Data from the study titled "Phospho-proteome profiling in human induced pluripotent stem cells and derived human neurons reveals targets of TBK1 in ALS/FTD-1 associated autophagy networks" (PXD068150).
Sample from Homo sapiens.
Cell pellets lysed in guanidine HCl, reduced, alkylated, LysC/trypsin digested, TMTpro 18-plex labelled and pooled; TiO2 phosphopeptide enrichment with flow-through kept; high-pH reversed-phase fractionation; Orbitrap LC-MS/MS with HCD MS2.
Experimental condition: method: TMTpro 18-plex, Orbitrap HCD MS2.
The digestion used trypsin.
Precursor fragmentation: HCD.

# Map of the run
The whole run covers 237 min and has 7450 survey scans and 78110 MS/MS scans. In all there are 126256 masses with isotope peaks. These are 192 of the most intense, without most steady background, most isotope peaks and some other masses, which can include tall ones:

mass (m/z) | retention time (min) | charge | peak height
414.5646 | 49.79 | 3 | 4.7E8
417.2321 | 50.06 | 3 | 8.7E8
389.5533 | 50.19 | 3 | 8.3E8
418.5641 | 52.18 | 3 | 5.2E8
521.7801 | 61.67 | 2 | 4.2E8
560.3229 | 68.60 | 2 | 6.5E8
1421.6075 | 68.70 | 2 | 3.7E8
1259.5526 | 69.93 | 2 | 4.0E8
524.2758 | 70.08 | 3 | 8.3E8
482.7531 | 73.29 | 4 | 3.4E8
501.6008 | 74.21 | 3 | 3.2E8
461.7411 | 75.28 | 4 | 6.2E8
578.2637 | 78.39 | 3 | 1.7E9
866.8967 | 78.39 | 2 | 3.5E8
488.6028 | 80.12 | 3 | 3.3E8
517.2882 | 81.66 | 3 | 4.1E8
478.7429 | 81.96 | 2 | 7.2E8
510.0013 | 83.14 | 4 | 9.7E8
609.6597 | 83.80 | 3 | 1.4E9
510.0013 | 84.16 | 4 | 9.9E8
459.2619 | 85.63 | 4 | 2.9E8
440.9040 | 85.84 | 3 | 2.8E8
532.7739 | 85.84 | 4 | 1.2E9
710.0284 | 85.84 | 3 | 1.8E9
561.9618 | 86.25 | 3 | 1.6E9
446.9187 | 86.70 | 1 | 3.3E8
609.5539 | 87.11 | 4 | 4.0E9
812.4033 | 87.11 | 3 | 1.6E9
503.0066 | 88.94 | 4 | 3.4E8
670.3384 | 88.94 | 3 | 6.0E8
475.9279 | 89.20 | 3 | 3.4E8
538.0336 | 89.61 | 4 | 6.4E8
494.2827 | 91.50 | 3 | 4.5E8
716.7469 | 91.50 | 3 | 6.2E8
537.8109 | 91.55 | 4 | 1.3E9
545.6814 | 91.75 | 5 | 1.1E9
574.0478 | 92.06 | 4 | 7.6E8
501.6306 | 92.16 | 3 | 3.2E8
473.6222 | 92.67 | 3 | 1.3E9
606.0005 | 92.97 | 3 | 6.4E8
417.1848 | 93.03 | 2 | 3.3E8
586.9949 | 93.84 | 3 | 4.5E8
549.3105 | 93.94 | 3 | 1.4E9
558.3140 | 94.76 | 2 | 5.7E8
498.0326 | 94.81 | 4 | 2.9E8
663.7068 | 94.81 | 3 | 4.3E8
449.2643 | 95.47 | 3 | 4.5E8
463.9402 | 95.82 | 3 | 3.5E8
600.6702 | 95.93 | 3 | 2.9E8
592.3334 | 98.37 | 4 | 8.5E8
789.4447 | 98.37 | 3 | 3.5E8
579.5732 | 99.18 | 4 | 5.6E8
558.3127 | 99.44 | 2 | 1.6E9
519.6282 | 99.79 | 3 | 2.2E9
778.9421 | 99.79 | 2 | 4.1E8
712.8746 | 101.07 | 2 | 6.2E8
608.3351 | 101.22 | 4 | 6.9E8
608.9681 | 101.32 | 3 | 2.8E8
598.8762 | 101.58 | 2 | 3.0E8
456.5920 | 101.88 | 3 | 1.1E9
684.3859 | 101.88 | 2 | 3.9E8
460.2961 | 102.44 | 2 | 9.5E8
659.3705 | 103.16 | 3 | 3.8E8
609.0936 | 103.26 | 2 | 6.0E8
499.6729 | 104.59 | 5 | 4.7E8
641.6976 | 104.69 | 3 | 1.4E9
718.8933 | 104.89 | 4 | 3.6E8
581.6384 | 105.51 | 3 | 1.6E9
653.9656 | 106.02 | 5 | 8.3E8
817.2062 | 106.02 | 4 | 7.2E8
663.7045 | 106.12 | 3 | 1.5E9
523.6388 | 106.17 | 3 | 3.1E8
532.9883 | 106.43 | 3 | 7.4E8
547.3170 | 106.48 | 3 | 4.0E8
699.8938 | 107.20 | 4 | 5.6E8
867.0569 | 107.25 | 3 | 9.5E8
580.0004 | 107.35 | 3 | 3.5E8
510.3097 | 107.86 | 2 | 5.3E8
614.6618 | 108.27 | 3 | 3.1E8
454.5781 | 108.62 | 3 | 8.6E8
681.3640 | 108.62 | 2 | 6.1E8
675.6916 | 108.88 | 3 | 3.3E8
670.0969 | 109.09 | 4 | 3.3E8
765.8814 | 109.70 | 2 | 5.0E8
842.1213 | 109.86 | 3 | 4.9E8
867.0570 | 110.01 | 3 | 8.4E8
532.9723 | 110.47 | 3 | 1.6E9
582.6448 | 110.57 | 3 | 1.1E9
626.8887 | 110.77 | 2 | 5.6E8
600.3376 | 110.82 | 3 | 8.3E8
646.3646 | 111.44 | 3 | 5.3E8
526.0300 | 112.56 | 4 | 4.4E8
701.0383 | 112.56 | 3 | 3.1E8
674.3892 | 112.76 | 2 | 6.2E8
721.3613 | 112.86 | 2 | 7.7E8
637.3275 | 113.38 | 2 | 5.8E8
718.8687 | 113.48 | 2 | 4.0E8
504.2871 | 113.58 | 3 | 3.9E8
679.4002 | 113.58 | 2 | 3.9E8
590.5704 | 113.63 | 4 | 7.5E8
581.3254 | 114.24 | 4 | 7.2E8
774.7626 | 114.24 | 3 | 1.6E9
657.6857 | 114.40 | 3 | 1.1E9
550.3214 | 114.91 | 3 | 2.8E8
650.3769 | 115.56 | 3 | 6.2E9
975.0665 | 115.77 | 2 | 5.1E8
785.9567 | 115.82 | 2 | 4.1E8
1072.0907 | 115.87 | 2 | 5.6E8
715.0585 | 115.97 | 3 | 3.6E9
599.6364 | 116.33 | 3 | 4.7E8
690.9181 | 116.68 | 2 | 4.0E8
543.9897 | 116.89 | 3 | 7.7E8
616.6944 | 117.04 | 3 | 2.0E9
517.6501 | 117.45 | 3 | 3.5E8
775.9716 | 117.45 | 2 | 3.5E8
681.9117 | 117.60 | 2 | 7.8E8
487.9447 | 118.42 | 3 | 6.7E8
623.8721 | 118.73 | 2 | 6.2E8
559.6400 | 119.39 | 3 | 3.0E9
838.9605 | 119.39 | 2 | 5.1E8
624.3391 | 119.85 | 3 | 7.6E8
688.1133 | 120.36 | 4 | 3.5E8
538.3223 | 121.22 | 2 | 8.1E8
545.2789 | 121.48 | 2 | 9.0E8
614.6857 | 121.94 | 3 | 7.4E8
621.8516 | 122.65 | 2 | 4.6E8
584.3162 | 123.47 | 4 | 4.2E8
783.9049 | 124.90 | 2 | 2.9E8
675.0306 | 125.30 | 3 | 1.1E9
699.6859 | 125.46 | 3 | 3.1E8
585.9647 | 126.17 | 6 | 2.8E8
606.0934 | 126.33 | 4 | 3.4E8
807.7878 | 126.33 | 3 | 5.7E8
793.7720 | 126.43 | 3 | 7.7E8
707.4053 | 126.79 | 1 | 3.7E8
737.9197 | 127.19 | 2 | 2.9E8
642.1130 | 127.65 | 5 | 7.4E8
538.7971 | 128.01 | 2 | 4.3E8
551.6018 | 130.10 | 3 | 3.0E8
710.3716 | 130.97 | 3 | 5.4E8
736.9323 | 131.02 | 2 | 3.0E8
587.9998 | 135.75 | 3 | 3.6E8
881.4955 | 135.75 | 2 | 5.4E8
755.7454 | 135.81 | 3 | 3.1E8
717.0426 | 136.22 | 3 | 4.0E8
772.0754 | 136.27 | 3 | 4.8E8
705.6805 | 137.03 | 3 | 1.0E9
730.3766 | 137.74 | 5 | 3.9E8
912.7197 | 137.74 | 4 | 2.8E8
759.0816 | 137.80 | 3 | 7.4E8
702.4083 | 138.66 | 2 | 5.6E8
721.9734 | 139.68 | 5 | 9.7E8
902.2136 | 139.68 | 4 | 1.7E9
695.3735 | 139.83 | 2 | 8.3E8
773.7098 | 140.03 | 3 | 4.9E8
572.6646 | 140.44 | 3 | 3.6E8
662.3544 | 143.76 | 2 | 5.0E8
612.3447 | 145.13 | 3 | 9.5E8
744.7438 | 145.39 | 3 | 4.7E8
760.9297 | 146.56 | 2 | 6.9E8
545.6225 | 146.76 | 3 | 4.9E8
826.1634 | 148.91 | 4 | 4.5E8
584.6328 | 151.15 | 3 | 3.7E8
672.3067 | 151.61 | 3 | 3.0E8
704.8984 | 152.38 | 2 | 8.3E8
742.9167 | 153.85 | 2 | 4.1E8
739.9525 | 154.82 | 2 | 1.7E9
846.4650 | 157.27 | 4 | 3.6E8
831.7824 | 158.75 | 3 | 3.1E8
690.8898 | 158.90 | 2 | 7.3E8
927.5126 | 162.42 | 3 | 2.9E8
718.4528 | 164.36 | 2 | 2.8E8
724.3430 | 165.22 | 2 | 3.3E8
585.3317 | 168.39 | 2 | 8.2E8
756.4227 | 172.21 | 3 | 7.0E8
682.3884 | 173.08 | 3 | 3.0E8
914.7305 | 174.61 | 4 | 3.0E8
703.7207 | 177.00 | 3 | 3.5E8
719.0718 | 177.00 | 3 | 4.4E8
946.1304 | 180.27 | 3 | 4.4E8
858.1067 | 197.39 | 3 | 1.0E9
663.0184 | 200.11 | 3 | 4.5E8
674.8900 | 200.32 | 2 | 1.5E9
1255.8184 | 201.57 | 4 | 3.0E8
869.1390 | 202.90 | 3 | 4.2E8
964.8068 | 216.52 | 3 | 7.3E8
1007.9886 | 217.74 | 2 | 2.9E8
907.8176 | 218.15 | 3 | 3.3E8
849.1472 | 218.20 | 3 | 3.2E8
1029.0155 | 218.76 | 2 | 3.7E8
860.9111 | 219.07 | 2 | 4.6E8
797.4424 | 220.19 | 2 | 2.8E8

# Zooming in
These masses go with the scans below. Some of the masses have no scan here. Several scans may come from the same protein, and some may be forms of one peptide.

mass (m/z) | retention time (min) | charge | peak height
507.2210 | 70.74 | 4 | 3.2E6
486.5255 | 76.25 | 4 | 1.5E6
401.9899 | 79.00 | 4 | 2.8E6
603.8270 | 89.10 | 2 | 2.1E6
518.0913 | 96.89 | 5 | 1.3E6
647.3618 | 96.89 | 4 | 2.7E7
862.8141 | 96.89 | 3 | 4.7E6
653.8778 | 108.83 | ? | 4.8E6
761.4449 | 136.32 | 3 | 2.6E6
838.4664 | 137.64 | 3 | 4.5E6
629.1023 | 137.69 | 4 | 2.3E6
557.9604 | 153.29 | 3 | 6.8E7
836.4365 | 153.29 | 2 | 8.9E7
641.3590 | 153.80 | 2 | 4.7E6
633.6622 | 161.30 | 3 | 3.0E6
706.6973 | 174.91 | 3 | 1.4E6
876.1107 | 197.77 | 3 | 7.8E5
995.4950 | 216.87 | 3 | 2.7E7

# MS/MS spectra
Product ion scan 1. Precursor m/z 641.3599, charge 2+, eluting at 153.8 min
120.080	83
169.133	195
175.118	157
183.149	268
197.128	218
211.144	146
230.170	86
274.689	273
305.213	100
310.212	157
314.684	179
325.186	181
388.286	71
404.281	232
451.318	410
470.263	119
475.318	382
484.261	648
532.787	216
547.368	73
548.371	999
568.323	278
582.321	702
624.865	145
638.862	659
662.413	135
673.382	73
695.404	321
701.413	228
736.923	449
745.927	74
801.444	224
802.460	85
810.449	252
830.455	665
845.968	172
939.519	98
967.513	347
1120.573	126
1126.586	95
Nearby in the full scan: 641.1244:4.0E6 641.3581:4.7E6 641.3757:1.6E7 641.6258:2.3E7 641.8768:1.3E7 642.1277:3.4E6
Best candidate: [TMTpro]-GLQEFLDR
Certainty: possible, 55%
Other possibilities: something unlisted - possible, 45%
What each peak is:
120.080	83	immonium F
169.133	195	?
175.118	157	y1
183.149	268	?
197.128	218	?
211.144	146	?
230.170	86	?
274.689	273	?
305.213	100	tag ion
310.212	157	?
314.684	179	?
325.186	181	?
388.286	71	?
404.281	232	?
451.318	410	?
470.263	119	?
475.318	382	b2
484.261	648	?
532.787	216	?
547.368	73	?
548.371	999	?
568.323	278	?
582.321	702	?
624.865	145	?
638.862	659	?
662.413	135	?
673.382	73	?
695.404	321	?
701.413	228	?
736.923	449	?
745.927	74	?
801.444	224	?
802.460	85	?
810.449	252	?
830.455	665	?
845.968	172	?
939.519	98	?
967.513	347	?
1120.573	126	?
1126.586	95	?

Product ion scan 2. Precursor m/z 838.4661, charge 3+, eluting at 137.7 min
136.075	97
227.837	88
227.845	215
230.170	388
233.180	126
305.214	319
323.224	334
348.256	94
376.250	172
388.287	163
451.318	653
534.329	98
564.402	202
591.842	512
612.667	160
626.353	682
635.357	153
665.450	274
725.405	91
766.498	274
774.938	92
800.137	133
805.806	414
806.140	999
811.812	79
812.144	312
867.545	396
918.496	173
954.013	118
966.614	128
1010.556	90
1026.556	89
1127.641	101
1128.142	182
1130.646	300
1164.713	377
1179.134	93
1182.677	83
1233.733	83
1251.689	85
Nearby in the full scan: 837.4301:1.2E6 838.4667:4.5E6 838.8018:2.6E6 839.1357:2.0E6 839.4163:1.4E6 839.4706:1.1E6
Best candidate: [TMTpro]-AC[Carbamidomethyl]K[TMTpro]VDS[Phospho]PTVTTTLK[TMTpro]
Certainty: probable, 95%
What each peak is:
136.075	97	?
227.837	88	?
227.845	215	?
230.170	388	?
233.180	126	?
305.214	319	tag ion
323.224	334	?
348.256	94	a1
376.250	172	b1
388.287	163	?
451.318	653	y1
534.329	98	b4(2+)
564.402	202	y2
591.842	512	b5(2+)
612.667	160	?
626.353	682	b6-98(2+)
635.357	153	?
665.450	274	y3
725.405	91	b8-98(2+)
766.498	274	y4
774.938	92	b9-98(2+)
800.137	133	?
805.806	414	prec-98(3+)
806.140	999	prec-98(3+) 13C
811.812	79	?
812.144	312	?
867.545	396	y5
918.496	173	?
954.013	118	?
966.614	128	y6
1010.556	90	?
1026.556	89	?
1127.641	101	?
1128.142	182	?
1130.646	300	?
1164.713	377	y8
1179.134	93	?
1182.677	83	b5
1233.733	83	y9-98
1251.689	85	b6-98

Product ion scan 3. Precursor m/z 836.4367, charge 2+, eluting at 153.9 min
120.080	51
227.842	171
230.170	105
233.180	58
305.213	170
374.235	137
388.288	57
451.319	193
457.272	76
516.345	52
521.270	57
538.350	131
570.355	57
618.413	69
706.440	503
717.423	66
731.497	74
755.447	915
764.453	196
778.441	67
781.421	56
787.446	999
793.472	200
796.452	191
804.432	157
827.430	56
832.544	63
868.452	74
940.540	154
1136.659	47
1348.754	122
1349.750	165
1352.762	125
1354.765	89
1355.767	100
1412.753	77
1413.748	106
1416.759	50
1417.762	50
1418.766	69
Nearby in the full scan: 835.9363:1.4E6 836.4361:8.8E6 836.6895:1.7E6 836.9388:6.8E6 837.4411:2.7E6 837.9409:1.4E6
Best candidate: [TMTpro]-S[Phospho]M[Oxidation]IFSPASK[TMTpro]
Certainty: confident, 99%
What each peak is:
120.080	51	immonium F
227.842	171	?
230.170	105	?
233.180	58	?
305.213	170	tag ion
374.235	137	?
388.288	57	?
451.319	193	y1
457.272	76	?
516.345	52	?
521.270	57	b2-98
538.350	131	y2
570.355	57	?
618.413	69	?
706.440	503	y4
717.423	66	?
731.497	74	?
755.447	915	?
764.453	196	?
778.441	67	?
781.421	56	b4-98
787.446	999	prec-98(2+)
793.472	200	y5
796.452	191	?
804.432	157	prec-64(2+)
827.430	56	prec-18(2+)
832.544	63	?
868.452	74	b5-98
940.540	154	y6
1136.659	47	y8-64
1348.754	122	?
1349.750	165	?
1352.762	125	?
1354.765	89	?
1355.767	100	?
1412.753	77	?
1413.748	106	?
1416.759	50	?
1417.762	50	?
1418.766	69	?

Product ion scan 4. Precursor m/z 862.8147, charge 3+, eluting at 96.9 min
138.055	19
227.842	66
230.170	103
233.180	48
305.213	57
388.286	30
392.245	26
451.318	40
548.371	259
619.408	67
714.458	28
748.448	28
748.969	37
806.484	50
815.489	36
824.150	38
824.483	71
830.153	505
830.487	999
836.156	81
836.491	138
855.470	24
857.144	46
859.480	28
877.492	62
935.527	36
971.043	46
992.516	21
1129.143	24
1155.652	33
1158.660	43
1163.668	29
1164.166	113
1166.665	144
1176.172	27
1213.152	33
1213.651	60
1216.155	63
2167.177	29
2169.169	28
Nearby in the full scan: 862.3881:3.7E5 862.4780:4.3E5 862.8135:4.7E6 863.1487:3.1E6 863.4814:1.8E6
Best candidate: [TMTpro]-SK[TMTpro]GK[TMTpro]NS[Phospho]DEEAPK[TMTpro]
Certainty: confident, 99%
What each peak is:
138.055	19	?
227.842	66	?
230.170	103	?
233.180	48	?
305.213	57	tag ion
388.286	30	?
392.245	26	b1
451.318	40	y1
548.371	259	y2
619.408	67	y3
714.458	28	b5(2+)
748.448	28	y4
748.969	37	b6-98(2+)
806.484	50	b7-98(2+)
815.489	36	?
824.150	38	?
824.483	71	?
830.153	505	prec-98(3+)
830.487	999	prec-98(3+) 13C
836.156	81	?
836.491	138	?
855.470	24	b7(2+)
857.144	46	?
859.480	28	y5-18
877.492	62	y5
935.527	36	b9-98(2+)
971.043	46	b10-98(2+)
992.516	21	y6
1129.143	24	?
1155.652	33	?
1158.660	43	?
1163.668	29	?
1164.166	113	?
1166.665	144	?
1176.172	27	?
1213.152	33	?
1213.651	60	?
1216.155	63	?
2167.177	29	?
2169.169	28	?

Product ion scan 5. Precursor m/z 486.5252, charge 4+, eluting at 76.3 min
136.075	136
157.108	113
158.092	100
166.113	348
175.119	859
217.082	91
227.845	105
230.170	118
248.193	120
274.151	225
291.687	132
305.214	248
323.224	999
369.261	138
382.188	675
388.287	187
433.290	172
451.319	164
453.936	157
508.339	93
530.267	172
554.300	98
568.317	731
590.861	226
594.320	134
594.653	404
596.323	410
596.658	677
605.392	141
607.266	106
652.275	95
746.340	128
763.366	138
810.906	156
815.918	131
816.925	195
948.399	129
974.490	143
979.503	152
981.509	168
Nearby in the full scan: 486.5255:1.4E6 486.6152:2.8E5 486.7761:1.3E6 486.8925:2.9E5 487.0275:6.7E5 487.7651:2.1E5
Best candidate: [TMTpro]-K[TMTpro]QLSDSESERR
Certainty: confident, 99%
What each peak is:
136.075	136	?
157.108	113	y1-18
158.092	100	y1-17
166.113	348	y2(2+)
175.119	859	y1
217.082	91	?
227.845	105	?
230.170	118	?
248.193	120	?
274.151	225	y4(2+)
291.687	132	?
305.214	248	tag ion
323.224	999	?
369.261	138	b1(2+)
382.188	675	y6(2+)
388.287	187	?
433.290	172	b2(2+)
451.319	164	?
453.936	157	?
508.339	93	?
530.267	172	y4-17
554.300	98	?
568.317	731	?
590.861	226	b5(2+)
594.320	134	?
594.653	404	?
596.323	410	?
596.658	677	?
605.392	141	?
607.266	106	?
652.275	95	?
746.340	128	y6-17
763.366	138	y6
810.906	156	?
815.918	131	?
816.925	195	?
948.399	129	y8-17
974.490	143	?
979.503	152	?
981.509	168	?

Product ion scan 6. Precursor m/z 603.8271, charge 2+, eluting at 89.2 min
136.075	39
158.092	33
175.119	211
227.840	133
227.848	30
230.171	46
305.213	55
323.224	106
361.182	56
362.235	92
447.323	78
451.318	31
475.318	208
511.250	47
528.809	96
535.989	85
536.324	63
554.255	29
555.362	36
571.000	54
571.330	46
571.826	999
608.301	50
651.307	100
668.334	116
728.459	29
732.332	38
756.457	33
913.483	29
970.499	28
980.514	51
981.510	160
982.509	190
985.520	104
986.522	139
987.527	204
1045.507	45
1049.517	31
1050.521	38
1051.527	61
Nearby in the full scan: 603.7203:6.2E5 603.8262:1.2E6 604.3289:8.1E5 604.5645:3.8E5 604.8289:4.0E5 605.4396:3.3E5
Best candidate: [TMTpro]-GLPPSM[Oxidation]ER
Certainty: confident, 98%
What each peak is:
136.075	39	?
158.092	33	y1-17
175.119	211	y1
227.840	133	?
227.848	30	?
230.171	46	?
305.213	55	tag ion
323.224	106	?
361.182	56	?
362.235	92	b1
447.323	78	a2
451.318	31	?
475.318	208	b2
511.250	47	?
528.809	96	?
535.989	85	?
536.324	63	?
554.255	29	?
555.362	36	?
571.000	54	?
571.330	46	?
571.826	999	prec-64(2+)
608.301	50	?
651.307	100	?
668.334	116	y6-64
728.459	29	a5
732.332	38	y6
756.457	33	b5
913.483	29	?
970.499	28	?
980.514	51	?
981.510	160	?
982.509	190	?
985.520	104	?
986.522	139	?
987.527	204	?
1045.507	45	?
1049.517	31	?
1050.521	38	?
1051.527	61	?

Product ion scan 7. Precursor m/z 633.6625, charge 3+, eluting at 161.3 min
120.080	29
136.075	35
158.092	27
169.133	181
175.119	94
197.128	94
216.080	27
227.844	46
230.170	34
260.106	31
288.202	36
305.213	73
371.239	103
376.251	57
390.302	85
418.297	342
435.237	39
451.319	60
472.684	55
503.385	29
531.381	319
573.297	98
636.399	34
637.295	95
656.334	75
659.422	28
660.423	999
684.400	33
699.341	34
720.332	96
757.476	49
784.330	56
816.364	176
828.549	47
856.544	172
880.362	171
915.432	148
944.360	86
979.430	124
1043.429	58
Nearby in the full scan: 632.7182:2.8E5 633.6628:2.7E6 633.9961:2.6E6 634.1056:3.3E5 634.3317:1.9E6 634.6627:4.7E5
Best candidate: [TMTpro]-LLEPVVC[Carbamidomethyl]M[Oxidation]SDM[Oxidation]LR
Certainty: confident, 99%
What each peak is:
120.080	29	?
136.075	35	?
158.092	27	y1-17
169.133	181	internal PV-28
175.119	94	y1
197.128	94	internal PV
216.080	27	?
227.844	46	?
230.170	34	?
260.106	31	internal VC[Carbamidomethyl]
288.202	36	y2
305.213	73	tag ion
371.239	103	y3-64
376.251	57	?
390.302	85	a1
418.297	342	b1
435.237	39	y3
451.319	60	?
472.684	55	y7(2+)
503.385	29	a2
531.381	319	b2
573.297	98	y5-64
636.399	34	?
637.295	95	y5
656.334	75	?
659.422	28	?
660.423	999	b3
684.400	33	?
699.341	34	?
720.332	96	y6-64
757.476	49	b4
784.330	56	y6
816.364	176	?
828.549	47	a5
856.544	172	b5
880.362	171	y7-64
915.432	148	?
944.360	86	y7
979.430	124	y8-64
1043.429	58	y8

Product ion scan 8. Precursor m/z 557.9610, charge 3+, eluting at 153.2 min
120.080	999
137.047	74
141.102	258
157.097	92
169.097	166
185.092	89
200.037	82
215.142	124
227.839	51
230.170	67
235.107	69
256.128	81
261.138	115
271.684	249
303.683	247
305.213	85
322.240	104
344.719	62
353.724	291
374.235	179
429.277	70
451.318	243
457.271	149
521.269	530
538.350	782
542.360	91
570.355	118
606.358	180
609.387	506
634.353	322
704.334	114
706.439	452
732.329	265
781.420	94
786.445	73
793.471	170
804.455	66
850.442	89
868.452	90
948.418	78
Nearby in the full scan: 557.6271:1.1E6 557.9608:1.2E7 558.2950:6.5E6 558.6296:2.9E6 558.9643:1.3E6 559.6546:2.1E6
The same neutral mass as scan 3, at another charge. The peaks in common include scan 3's y1, y2, y4 and y5.
Best candidate: [TMTpro]-S[Phospho]M[Oxidation]IFSPASK[TMTpro]
Certainty: confident, 99%
What each peak is:
120.080	999	immonium F
137.047	74	?
141.102	258	internal PA-28
157.097	92	internal SP-28
169.097	166	internal PA
185.092	89	internal SP
200.037	82	?
215.142	124	?
227.839	51	?
230.170	67	?
235.107	69	internal FS
256.128	81	internal SPA
261.138	115	?
271.684	249	?
303.683	247	?
305.213	85	tag ion
322.240	104	?
344.719	62	y4-18(2+)
353.724	291	y4(2+)
374.235	179	?
429.277	70	?
451.318	243	y1
457.271	149	?
521.269	530	b2-98
538.350	782	y2
542.360	91	?
570.355	118	?
606.358	180	?
609.387	506	y3
634.353	322	b3-98
704.334	114	a3
706.439	452	y4
732.329	265	b3
781.420	94	b4-98
786.445	73	?
793.471	170	y5
804.455	66	?
850.442	89	?
868.452	90	b5-98
948.418	78	b5-18

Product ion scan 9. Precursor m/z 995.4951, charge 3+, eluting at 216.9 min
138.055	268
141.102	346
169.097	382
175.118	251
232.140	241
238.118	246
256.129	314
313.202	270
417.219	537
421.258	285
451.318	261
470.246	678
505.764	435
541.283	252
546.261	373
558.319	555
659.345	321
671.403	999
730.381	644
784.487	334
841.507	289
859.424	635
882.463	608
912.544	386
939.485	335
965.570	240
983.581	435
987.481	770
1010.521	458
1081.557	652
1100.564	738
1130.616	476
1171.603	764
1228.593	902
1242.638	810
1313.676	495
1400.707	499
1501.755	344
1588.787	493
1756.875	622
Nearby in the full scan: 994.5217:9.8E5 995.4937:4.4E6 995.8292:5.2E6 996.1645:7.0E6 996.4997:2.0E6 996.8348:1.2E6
Best candidate: [TMTpro]-PSS[Phospho]LLGAAM[Oxidation]PASTSAAALQEALENAGR
Certainty: possible, 60%
Other possibilities: [TMTpro]-PS[Phospho]SLLGAAM[Oxidation]PASTSAAALQEALENAGR - unlikely, 35%
The site of the modification is ambiguous.
What each peak is, taking the likeliest candidate:
138.055	268	?
141.102	346	internal PA-28
169.097	382	internal PA
175.118	251	y1
232.140	241	y2
238.118	246	internal PAS-18
256.129	314	internal PAS
313.202	270	?
417.219	537	y4
421.258	285	?
451.318	261	?
470.246	678	?
505.764	435	?
541.283	252	?
546.261	373	y5
558.319	555	b3-98
659.345	321	y6
671.403	999	b4-98
730.381	644	y7
784.487	334	b5-98
841.507	289	b6-98
859.424	635	y8
882.463	608	b5
912.544	386	b7-98
939.485	335	b6
965.570	240	?
983.581	435	b8-98
987.481	770	y9
1010.521	458	b7
1081.557	652	b8
1100.564	738	y10
1130.616	476	b9-98
1171.603	764	y11
1228.593	902	b9
1242.638	810	y12
1313.676	495	y13
1400.707	499	y14
1501.755	344	y15
1588.787	493	y16
1756.875	622	y18

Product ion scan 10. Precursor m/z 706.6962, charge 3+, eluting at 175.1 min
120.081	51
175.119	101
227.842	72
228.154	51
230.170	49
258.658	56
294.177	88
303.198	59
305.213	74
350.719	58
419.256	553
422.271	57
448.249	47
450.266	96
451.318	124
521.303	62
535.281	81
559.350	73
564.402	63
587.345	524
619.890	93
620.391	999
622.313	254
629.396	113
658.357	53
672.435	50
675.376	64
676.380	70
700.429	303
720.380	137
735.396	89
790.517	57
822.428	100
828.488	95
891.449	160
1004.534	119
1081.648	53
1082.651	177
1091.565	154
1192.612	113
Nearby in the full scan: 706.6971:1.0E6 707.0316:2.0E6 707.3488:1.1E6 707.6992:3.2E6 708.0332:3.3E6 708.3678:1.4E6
Best candidate: [TMTpro]-NPALQTSLS[Phospho]SLSSSVSR
Certainty: probable, 90%
Other possibilities: [TMTpro]-NPALQTSLSS[Phospho]LSSSVSR - unlikely, 5%
The site of the modification is ambiguous.
What each peak is, taking the likeliest candidate:
120.081	51	?
175.119	101	y1
227.842	72	?
228.154	51	?
230.170	49	?
258.658	56	?
294.177	88	?
303.198	59	?
305.213	74	tag ion
350.719	58	?
419.256	553	b1
422.271	57	?
448.249	47	y4
450.266	96	?
451.318	124	?
521.303	62	?
535.281	81	y5
559.350	73	a3
564.402	63	?
587.345	524	b3
619.890	93	?
620.391	999	?
622.313	254	y6
629.396	113	?
658.357	53	?
672.435	50	a4
675.376	64	?
676.380	70	?
700.429	303	b4
720.380	137	?
735.396	89	y7
790.517	57	?
822.428	100	y8
828.488	95	b5
891.449	160	y9-98
1004.534	119	y10-98
1081.648	53	?
1082.651	177	?
1091.565	154	y11-98
1192.612	113	y12-98

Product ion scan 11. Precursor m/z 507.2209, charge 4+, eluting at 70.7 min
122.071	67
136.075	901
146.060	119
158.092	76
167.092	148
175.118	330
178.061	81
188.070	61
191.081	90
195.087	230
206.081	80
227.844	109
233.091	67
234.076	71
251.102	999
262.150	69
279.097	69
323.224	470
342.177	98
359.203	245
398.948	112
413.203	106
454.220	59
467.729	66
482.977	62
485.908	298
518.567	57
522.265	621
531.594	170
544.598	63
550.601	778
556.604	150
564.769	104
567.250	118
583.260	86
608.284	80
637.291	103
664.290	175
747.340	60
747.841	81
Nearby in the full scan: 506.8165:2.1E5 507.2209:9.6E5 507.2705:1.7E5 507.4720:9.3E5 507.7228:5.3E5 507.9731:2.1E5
Best candidate: [TMTpro]-DYGHS[Phospho]SSRDDYPSR
Certainty: unlikely, 30%
Other possibilities: [TMTpro]-DY[Phospho]GHSSSRDDYPSR - unlikely, 30%; [TMTpro]-DYGHSS[Phospho]SRDDYPSR - unlikely, 15%; [TMTpro]-DYGHSSS[Phospho]RDDYPSR - unlikely, 10%
The site of the modification is ambiguous.
What each peak is, taking the likeliest candidate:
122.071	67	?
136.075	901	immonium Y
146.060	119	?
158.092	76	y1-17
167.092	148	?
175.118	330	y1
178.061	81	?
188.070	61	?
191.081	90	?
195.087	230	?
206.081	80	?
227.844	109	?
233.091	67	?
234.076	71	?
251.102	999	?
262.150	69	y2
279.097	69	?
323.224	470	?
342.177	98	y3-17
359.203	245	y3
398.948	112	?
413.203	106	?
454.220	59	?
467.729	66	?
482.977	62	?
485.908	298	?
518.567	57	?
522.265	621	y4
531.594	170	?
544.598	63	?
550.601	778	?
556.604	150	?
564.769	104	?
567.250	118	?
583.260	86	?
608.284	80	?
637.291	103	y5
664.290	175	?
747.340	60	?
747.841	81	?

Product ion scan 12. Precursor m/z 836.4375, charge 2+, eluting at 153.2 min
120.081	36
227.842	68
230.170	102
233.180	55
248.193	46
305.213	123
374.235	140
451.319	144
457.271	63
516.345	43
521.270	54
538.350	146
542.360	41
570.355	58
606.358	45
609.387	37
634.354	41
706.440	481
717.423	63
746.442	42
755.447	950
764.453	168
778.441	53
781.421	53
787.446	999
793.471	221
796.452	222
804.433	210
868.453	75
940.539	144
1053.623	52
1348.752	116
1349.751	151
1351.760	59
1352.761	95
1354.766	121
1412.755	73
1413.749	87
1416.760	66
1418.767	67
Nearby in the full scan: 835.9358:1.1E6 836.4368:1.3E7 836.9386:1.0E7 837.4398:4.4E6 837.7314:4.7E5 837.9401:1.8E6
The same neutral mass as scan 8, at another charge and at about the same time. Recurring here: that scan's y1, y2, y3, y4 and y5.
Best candidate: [TMTpro]-S[Phospho]M[Oxidation]IFSPASK[TMTpro]
Certainty: confident, 99%
What each peak is:
120.081	36	immonium F
227.842	68	?
230.170	102	?
233.180	55	?
248.193	46	?
305.213	123	tag ion
374.235	140	?
451.319	144	y1
457.271	63	?
516.345	43	?
521.270	54	b2-98
538.350	146	y2
542.360	41	?
570.355	58	?
606.358	45	?
609.387	37	y3
634.354	41	b3-98
706.440	481	y4
717.423	63	?
746.442	42	?
755.447	950	?
764.453	168	?
778.441	53	?
781.421	53	b4-98
787.446	999	prec-98(2+)
793.471	221	y5
796.452	222	?
804.433	210	prec-64(2+)
868.453	75	b5-98
940.539	144	y6
1053.623	52	y7
1348.752	116	?
1349.751	151	?
1351.760	59	?
1352.761	95	?
1354.766	121	?
1412.755	73	?
1413.749	87	?
1416.760	66	?
1418.767	67	?

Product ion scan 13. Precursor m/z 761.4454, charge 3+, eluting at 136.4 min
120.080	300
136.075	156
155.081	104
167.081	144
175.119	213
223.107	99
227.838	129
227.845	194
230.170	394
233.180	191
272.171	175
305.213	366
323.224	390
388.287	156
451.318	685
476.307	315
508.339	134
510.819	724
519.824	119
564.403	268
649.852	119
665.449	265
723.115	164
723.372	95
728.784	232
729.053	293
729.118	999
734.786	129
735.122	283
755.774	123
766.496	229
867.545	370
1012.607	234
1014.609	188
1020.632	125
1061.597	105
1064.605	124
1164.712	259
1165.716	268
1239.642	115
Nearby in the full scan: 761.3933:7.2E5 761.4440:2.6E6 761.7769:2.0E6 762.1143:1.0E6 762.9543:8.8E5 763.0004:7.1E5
Relative to scan 2, this peptide measures about 231.06 Da lighter. Recurring here: that scan's y1, y2, y3, y4, y5 and y8. Shifted by that mass, divided by the ion's charge: scan 2's b5(2+) to 476.307 (b3(2+) here).
Best candidate: [TMTpro]-K[TMTpro]VDS[Phospho]PTVTTTLK[TMTpro]
Certainty: confident, 99%
What each peak is:
120.080	300	?
136.075	156	?
155.081	104	?
167.081	144	?
175.119	213	?
223.107	99	?
227.838	129	?
227.845	194	?
230.170	394	?
233.180	191	?
272.171	175	?
305.213	366	tag ion
323.224	390	?
388.287	156	?
451.318	685	y1
476.307	315	b3(2+)
508.339	134	?
510.819	724	b4-98(2+)
519.824	119	?
564.403	268	y2
649.852	119	b6-18(2+)
665.449	265	y3
723.115	164	?
723.372	95	?
728.784	232	prec-98(3+)
729.053	293	?
729.118	999	?
734.786	129	?
735.122	283	?
755.774	123	prec-17(3+)
766.496	229	y4
867.545	370	y5
1012.607	234	?
1014.609	188	?
1020.632	125	b4-98
1061.597	105	?
1064.605	124	?
1164.712	259	y8
1165.716	268	y8 13C
1239.642	115	?

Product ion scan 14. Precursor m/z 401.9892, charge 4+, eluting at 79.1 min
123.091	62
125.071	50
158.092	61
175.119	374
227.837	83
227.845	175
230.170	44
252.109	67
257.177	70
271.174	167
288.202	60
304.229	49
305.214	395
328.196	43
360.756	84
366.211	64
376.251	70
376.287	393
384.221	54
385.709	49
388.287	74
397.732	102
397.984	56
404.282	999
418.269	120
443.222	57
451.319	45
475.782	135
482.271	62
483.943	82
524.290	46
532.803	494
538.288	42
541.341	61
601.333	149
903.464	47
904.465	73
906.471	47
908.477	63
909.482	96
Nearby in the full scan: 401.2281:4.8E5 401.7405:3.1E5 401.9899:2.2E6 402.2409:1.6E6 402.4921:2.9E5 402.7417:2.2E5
Best candidate: [TMTpro]-VHNDDK[TMTpro]LR
Certainty: confident, 99%
What each peak is:
123.091	62	?
125.071	50	?
158.092	61	y1-17
175.119	374	y1
227.837	83	?
227.845	175	?
230.170	44	?
252.109	67	internal HN
257.177	70	?
271.174	167	b2(2+)
288.202	60	y2
304.229	49	?
305.214	395	tag ion
328.196	43	b3(2+)
360.756	84	y3(2+)
366.211	64	?
376.251	70	?
376.287	393	a1
384.221	54	?
385.709	49	b4(2+)
388.287	74	?
397.732	102	prec-17(4+)
397.984	56	prec-17(4+) 13C
404.282	999	b1
418.269	120	y4(2+)
443.222	57	b5(2+)
451.319	45	?
475.782	135	y5(2+)
482.271	62	?
483.943	82	?
524.290	46	y6-17(2+)
532.803	494	y6(2+)
538.288	42	?
541.341	61	b2
601.333	149	y7(2+)
903.464	47	?
904.465	73	?
906.471	47	?
908.477	63	?
909.482	96	?

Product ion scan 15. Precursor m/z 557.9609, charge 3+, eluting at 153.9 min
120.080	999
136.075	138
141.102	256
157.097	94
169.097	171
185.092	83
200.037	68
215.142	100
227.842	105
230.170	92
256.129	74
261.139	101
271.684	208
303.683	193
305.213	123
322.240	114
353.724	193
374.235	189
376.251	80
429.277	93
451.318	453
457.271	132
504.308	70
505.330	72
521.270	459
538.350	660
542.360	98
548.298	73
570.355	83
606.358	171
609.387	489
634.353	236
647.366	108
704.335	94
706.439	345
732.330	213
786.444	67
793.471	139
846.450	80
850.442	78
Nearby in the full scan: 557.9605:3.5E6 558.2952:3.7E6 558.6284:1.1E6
Same precursor as scan 8. Recurring here: scan 8's b3, y1, y2, y3, y4, y4(2+) and y5.
Best candidate: [TMTpro]-S[Phospho]M[Oxidation]IFSPASK[TMTpro]
Certainty: confident, 99%
What each peak is:
120.080	999	immonium F
136.075	138	?
141.102	256	internal PA-28
157.097	94	internal SP-28
169.097	171	internal PA
185.092	83	internal SP
200.037	68	?
215.142	100	?
227.842	105	?
230.170	92	?
256.129	74	internal SPA
261.139	101	?
271.684	208	?
303.683	193	?
305.213	123	tag ion
322.240	114	?
353.724	193	y4(2+)
374.235	189	?
376.251	80	?
429.277	93	?
451.318	453	y1
457.271	132	?
504.308	70	?
505.330	72	?
521.270	459	b2-98
538.350	660	y2
542.360	98	?
548.298	73	?
570.355	83	?
606.358	171	?
609.387	489	y3
634.353	236	b3-98
647.366	108	?
704.335	94	a3
706.439	345	y4
732.330	213	b3
786.444	67	?
793.471	139	y5
846.450	80	?
850.442	78	?

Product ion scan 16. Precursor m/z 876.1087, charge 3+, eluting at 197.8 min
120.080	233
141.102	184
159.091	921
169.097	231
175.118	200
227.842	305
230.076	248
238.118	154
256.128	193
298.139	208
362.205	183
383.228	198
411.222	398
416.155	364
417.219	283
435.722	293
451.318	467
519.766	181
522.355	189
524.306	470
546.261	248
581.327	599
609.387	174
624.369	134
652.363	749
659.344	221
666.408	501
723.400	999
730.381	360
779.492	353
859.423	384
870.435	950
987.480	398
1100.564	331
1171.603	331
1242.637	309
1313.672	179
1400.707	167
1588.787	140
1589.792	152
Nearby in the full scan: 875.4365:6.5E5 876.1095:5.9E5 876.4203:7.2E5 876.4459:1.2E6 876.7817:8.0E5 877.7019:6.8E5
Best candidate: [Acetyl]-PSSLLGAAMPASTSAAALQEALENAGR
Certainty: confident, 99%
What each peak is:
120.080	233	?
141.102	184	?
159.091	921	?
169.097	231	?
175.118	200	y1
227.842	305	?
230.076	248	?
238.118	154	internal PAS-18
256.128	193	internal PAS
298.139	208	?
362.205	183	?
383.228	198	?
411.222	398	?
416.155	364	?
417.219	283	y4
435.722	293	?
451.318	467	?
519.766	181	?
522.355	189	?
524.306	470	?
546.261	248	y5
581.327	599	?
609.387	174	?
624.369	134	?
652.363	749	?
659.344	221	y6
666.408	501	?
723.400	999	?
730.381	360	y7
779.492	353	?
859.423	384	y8
870.435	950	b9
987.480	398	y9
1100.564	331	y10
1171.603	331	y11
1242.637	309	y12
1313.672	179	y13
1400.707	167	y14
1588.787	140	y16
1589.792	152	y16 13C

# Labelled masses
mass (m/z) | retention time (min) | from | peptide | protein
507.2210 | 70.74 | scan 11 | [TMTpro]-DYGHS[Phospho]SSRDDYPSR (site uncertain) | RBMX (or a close relative)
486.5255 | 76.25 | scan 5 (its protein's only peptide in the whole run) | [TMTpro]-K[TMTpro]QLSDSESERR | CROCC (or a close relative) (rests on one peptide)
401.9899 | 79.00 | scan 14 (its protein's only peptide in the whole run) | [TMTpro]-VHNDDK[TMTpro]LR | GSTCD (rests on one peptide)
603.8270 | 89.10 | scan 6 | [TMTpro]-GLPPSM[Oxidation]ER | RBMX
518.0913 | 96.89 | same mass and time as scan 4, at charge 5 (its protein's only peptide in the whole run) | [TMTpro]-SK[TMTpro]GK[TMTpro]NS[Phospho]DEEAPK[TMTpro] | ING4 (rests on one peptide)
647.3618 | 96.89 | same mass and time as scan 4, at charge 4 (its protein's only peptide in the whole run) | [TMTpro]-SK[TMTpro]GK[TMTpro]NS[Phospho]DEEAPK[TMTpro] | ING4 (rests on one peptide)
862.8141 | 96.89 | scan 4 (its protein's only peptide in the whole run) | [TMTpro]-SK[TMTpro]GK[TMTpro]NS[Phospho]DEEAPK[TMTpro] | ING4 (rests on one peptide)
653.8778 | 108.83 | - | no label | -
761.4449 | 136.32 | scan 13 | [TMTpro]-K[TMTpro]VDS[Phospho]PTVTTTLK[TMTpro] | KLC1
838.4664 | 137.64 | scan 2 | [TMTpro]-AC[Carbamidomethyl]K[TMTpro]VDS[Phospho]PTVTTTLK[TMTpro] | KLC1
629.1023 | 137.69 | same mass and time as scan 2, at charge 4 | [TMTpro]-AC[Carbamidomethyl]K[TMTpro]VDS[Phospho]PTVTTTLK[TMTpro] | KLC1
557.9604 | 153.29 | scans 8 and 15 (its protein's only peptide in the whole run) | [TMTpro]-S[Phospho]M[Oxidation]IFSPASK[TMTpro] | STIM2 (rests on one peptide)
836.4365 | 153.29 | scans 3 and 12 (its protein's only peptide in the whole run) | [TMTpro]-S[Phospho]M[Oxidation]IFSPASK[TMTpro] | STIM2 (rests on one peptide)
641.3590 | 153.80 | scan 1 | [TMTpro]-GLQEFLDR (uncertain) | NUP155, if the peptide is right
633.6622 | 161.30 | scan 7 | [TMTpro]-LLEPVVC[Carbamidomethyl]M[Oxidation]SDM[Oxidation]LR | VPS4A
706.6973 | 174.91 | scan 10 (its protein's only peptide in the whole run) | [TMTpro]-NPALQTSLS[Phospho]SLSSSVSR (site uncertain) | ZDHHC8 (rests on one peptide)
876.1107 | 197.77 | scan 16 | [Acetyl]-PSSLLGAAMPASTSAAALQEALENAGR | NUP155
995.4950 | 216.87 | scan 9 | [TMTpro]-PSS[Phospho]LLGAAM[Oxidation]PASTSAAALQEALENAGR (site uncertain) | NUP155

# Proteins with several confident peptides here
- Scans 2 and 13: 2 peptides of Kinesin light chain 1 (KLC1, Q07866). These scans cover residues 455-468 of its 573 residues.
- Scans 6 and 11: 2 peptides of RNA-binding motif protein, X chromosome (RBMX, P38159). These scans cover residues 245-258 and 348-355 of its 391 residues. 1 of the peptides could also come from a close relative.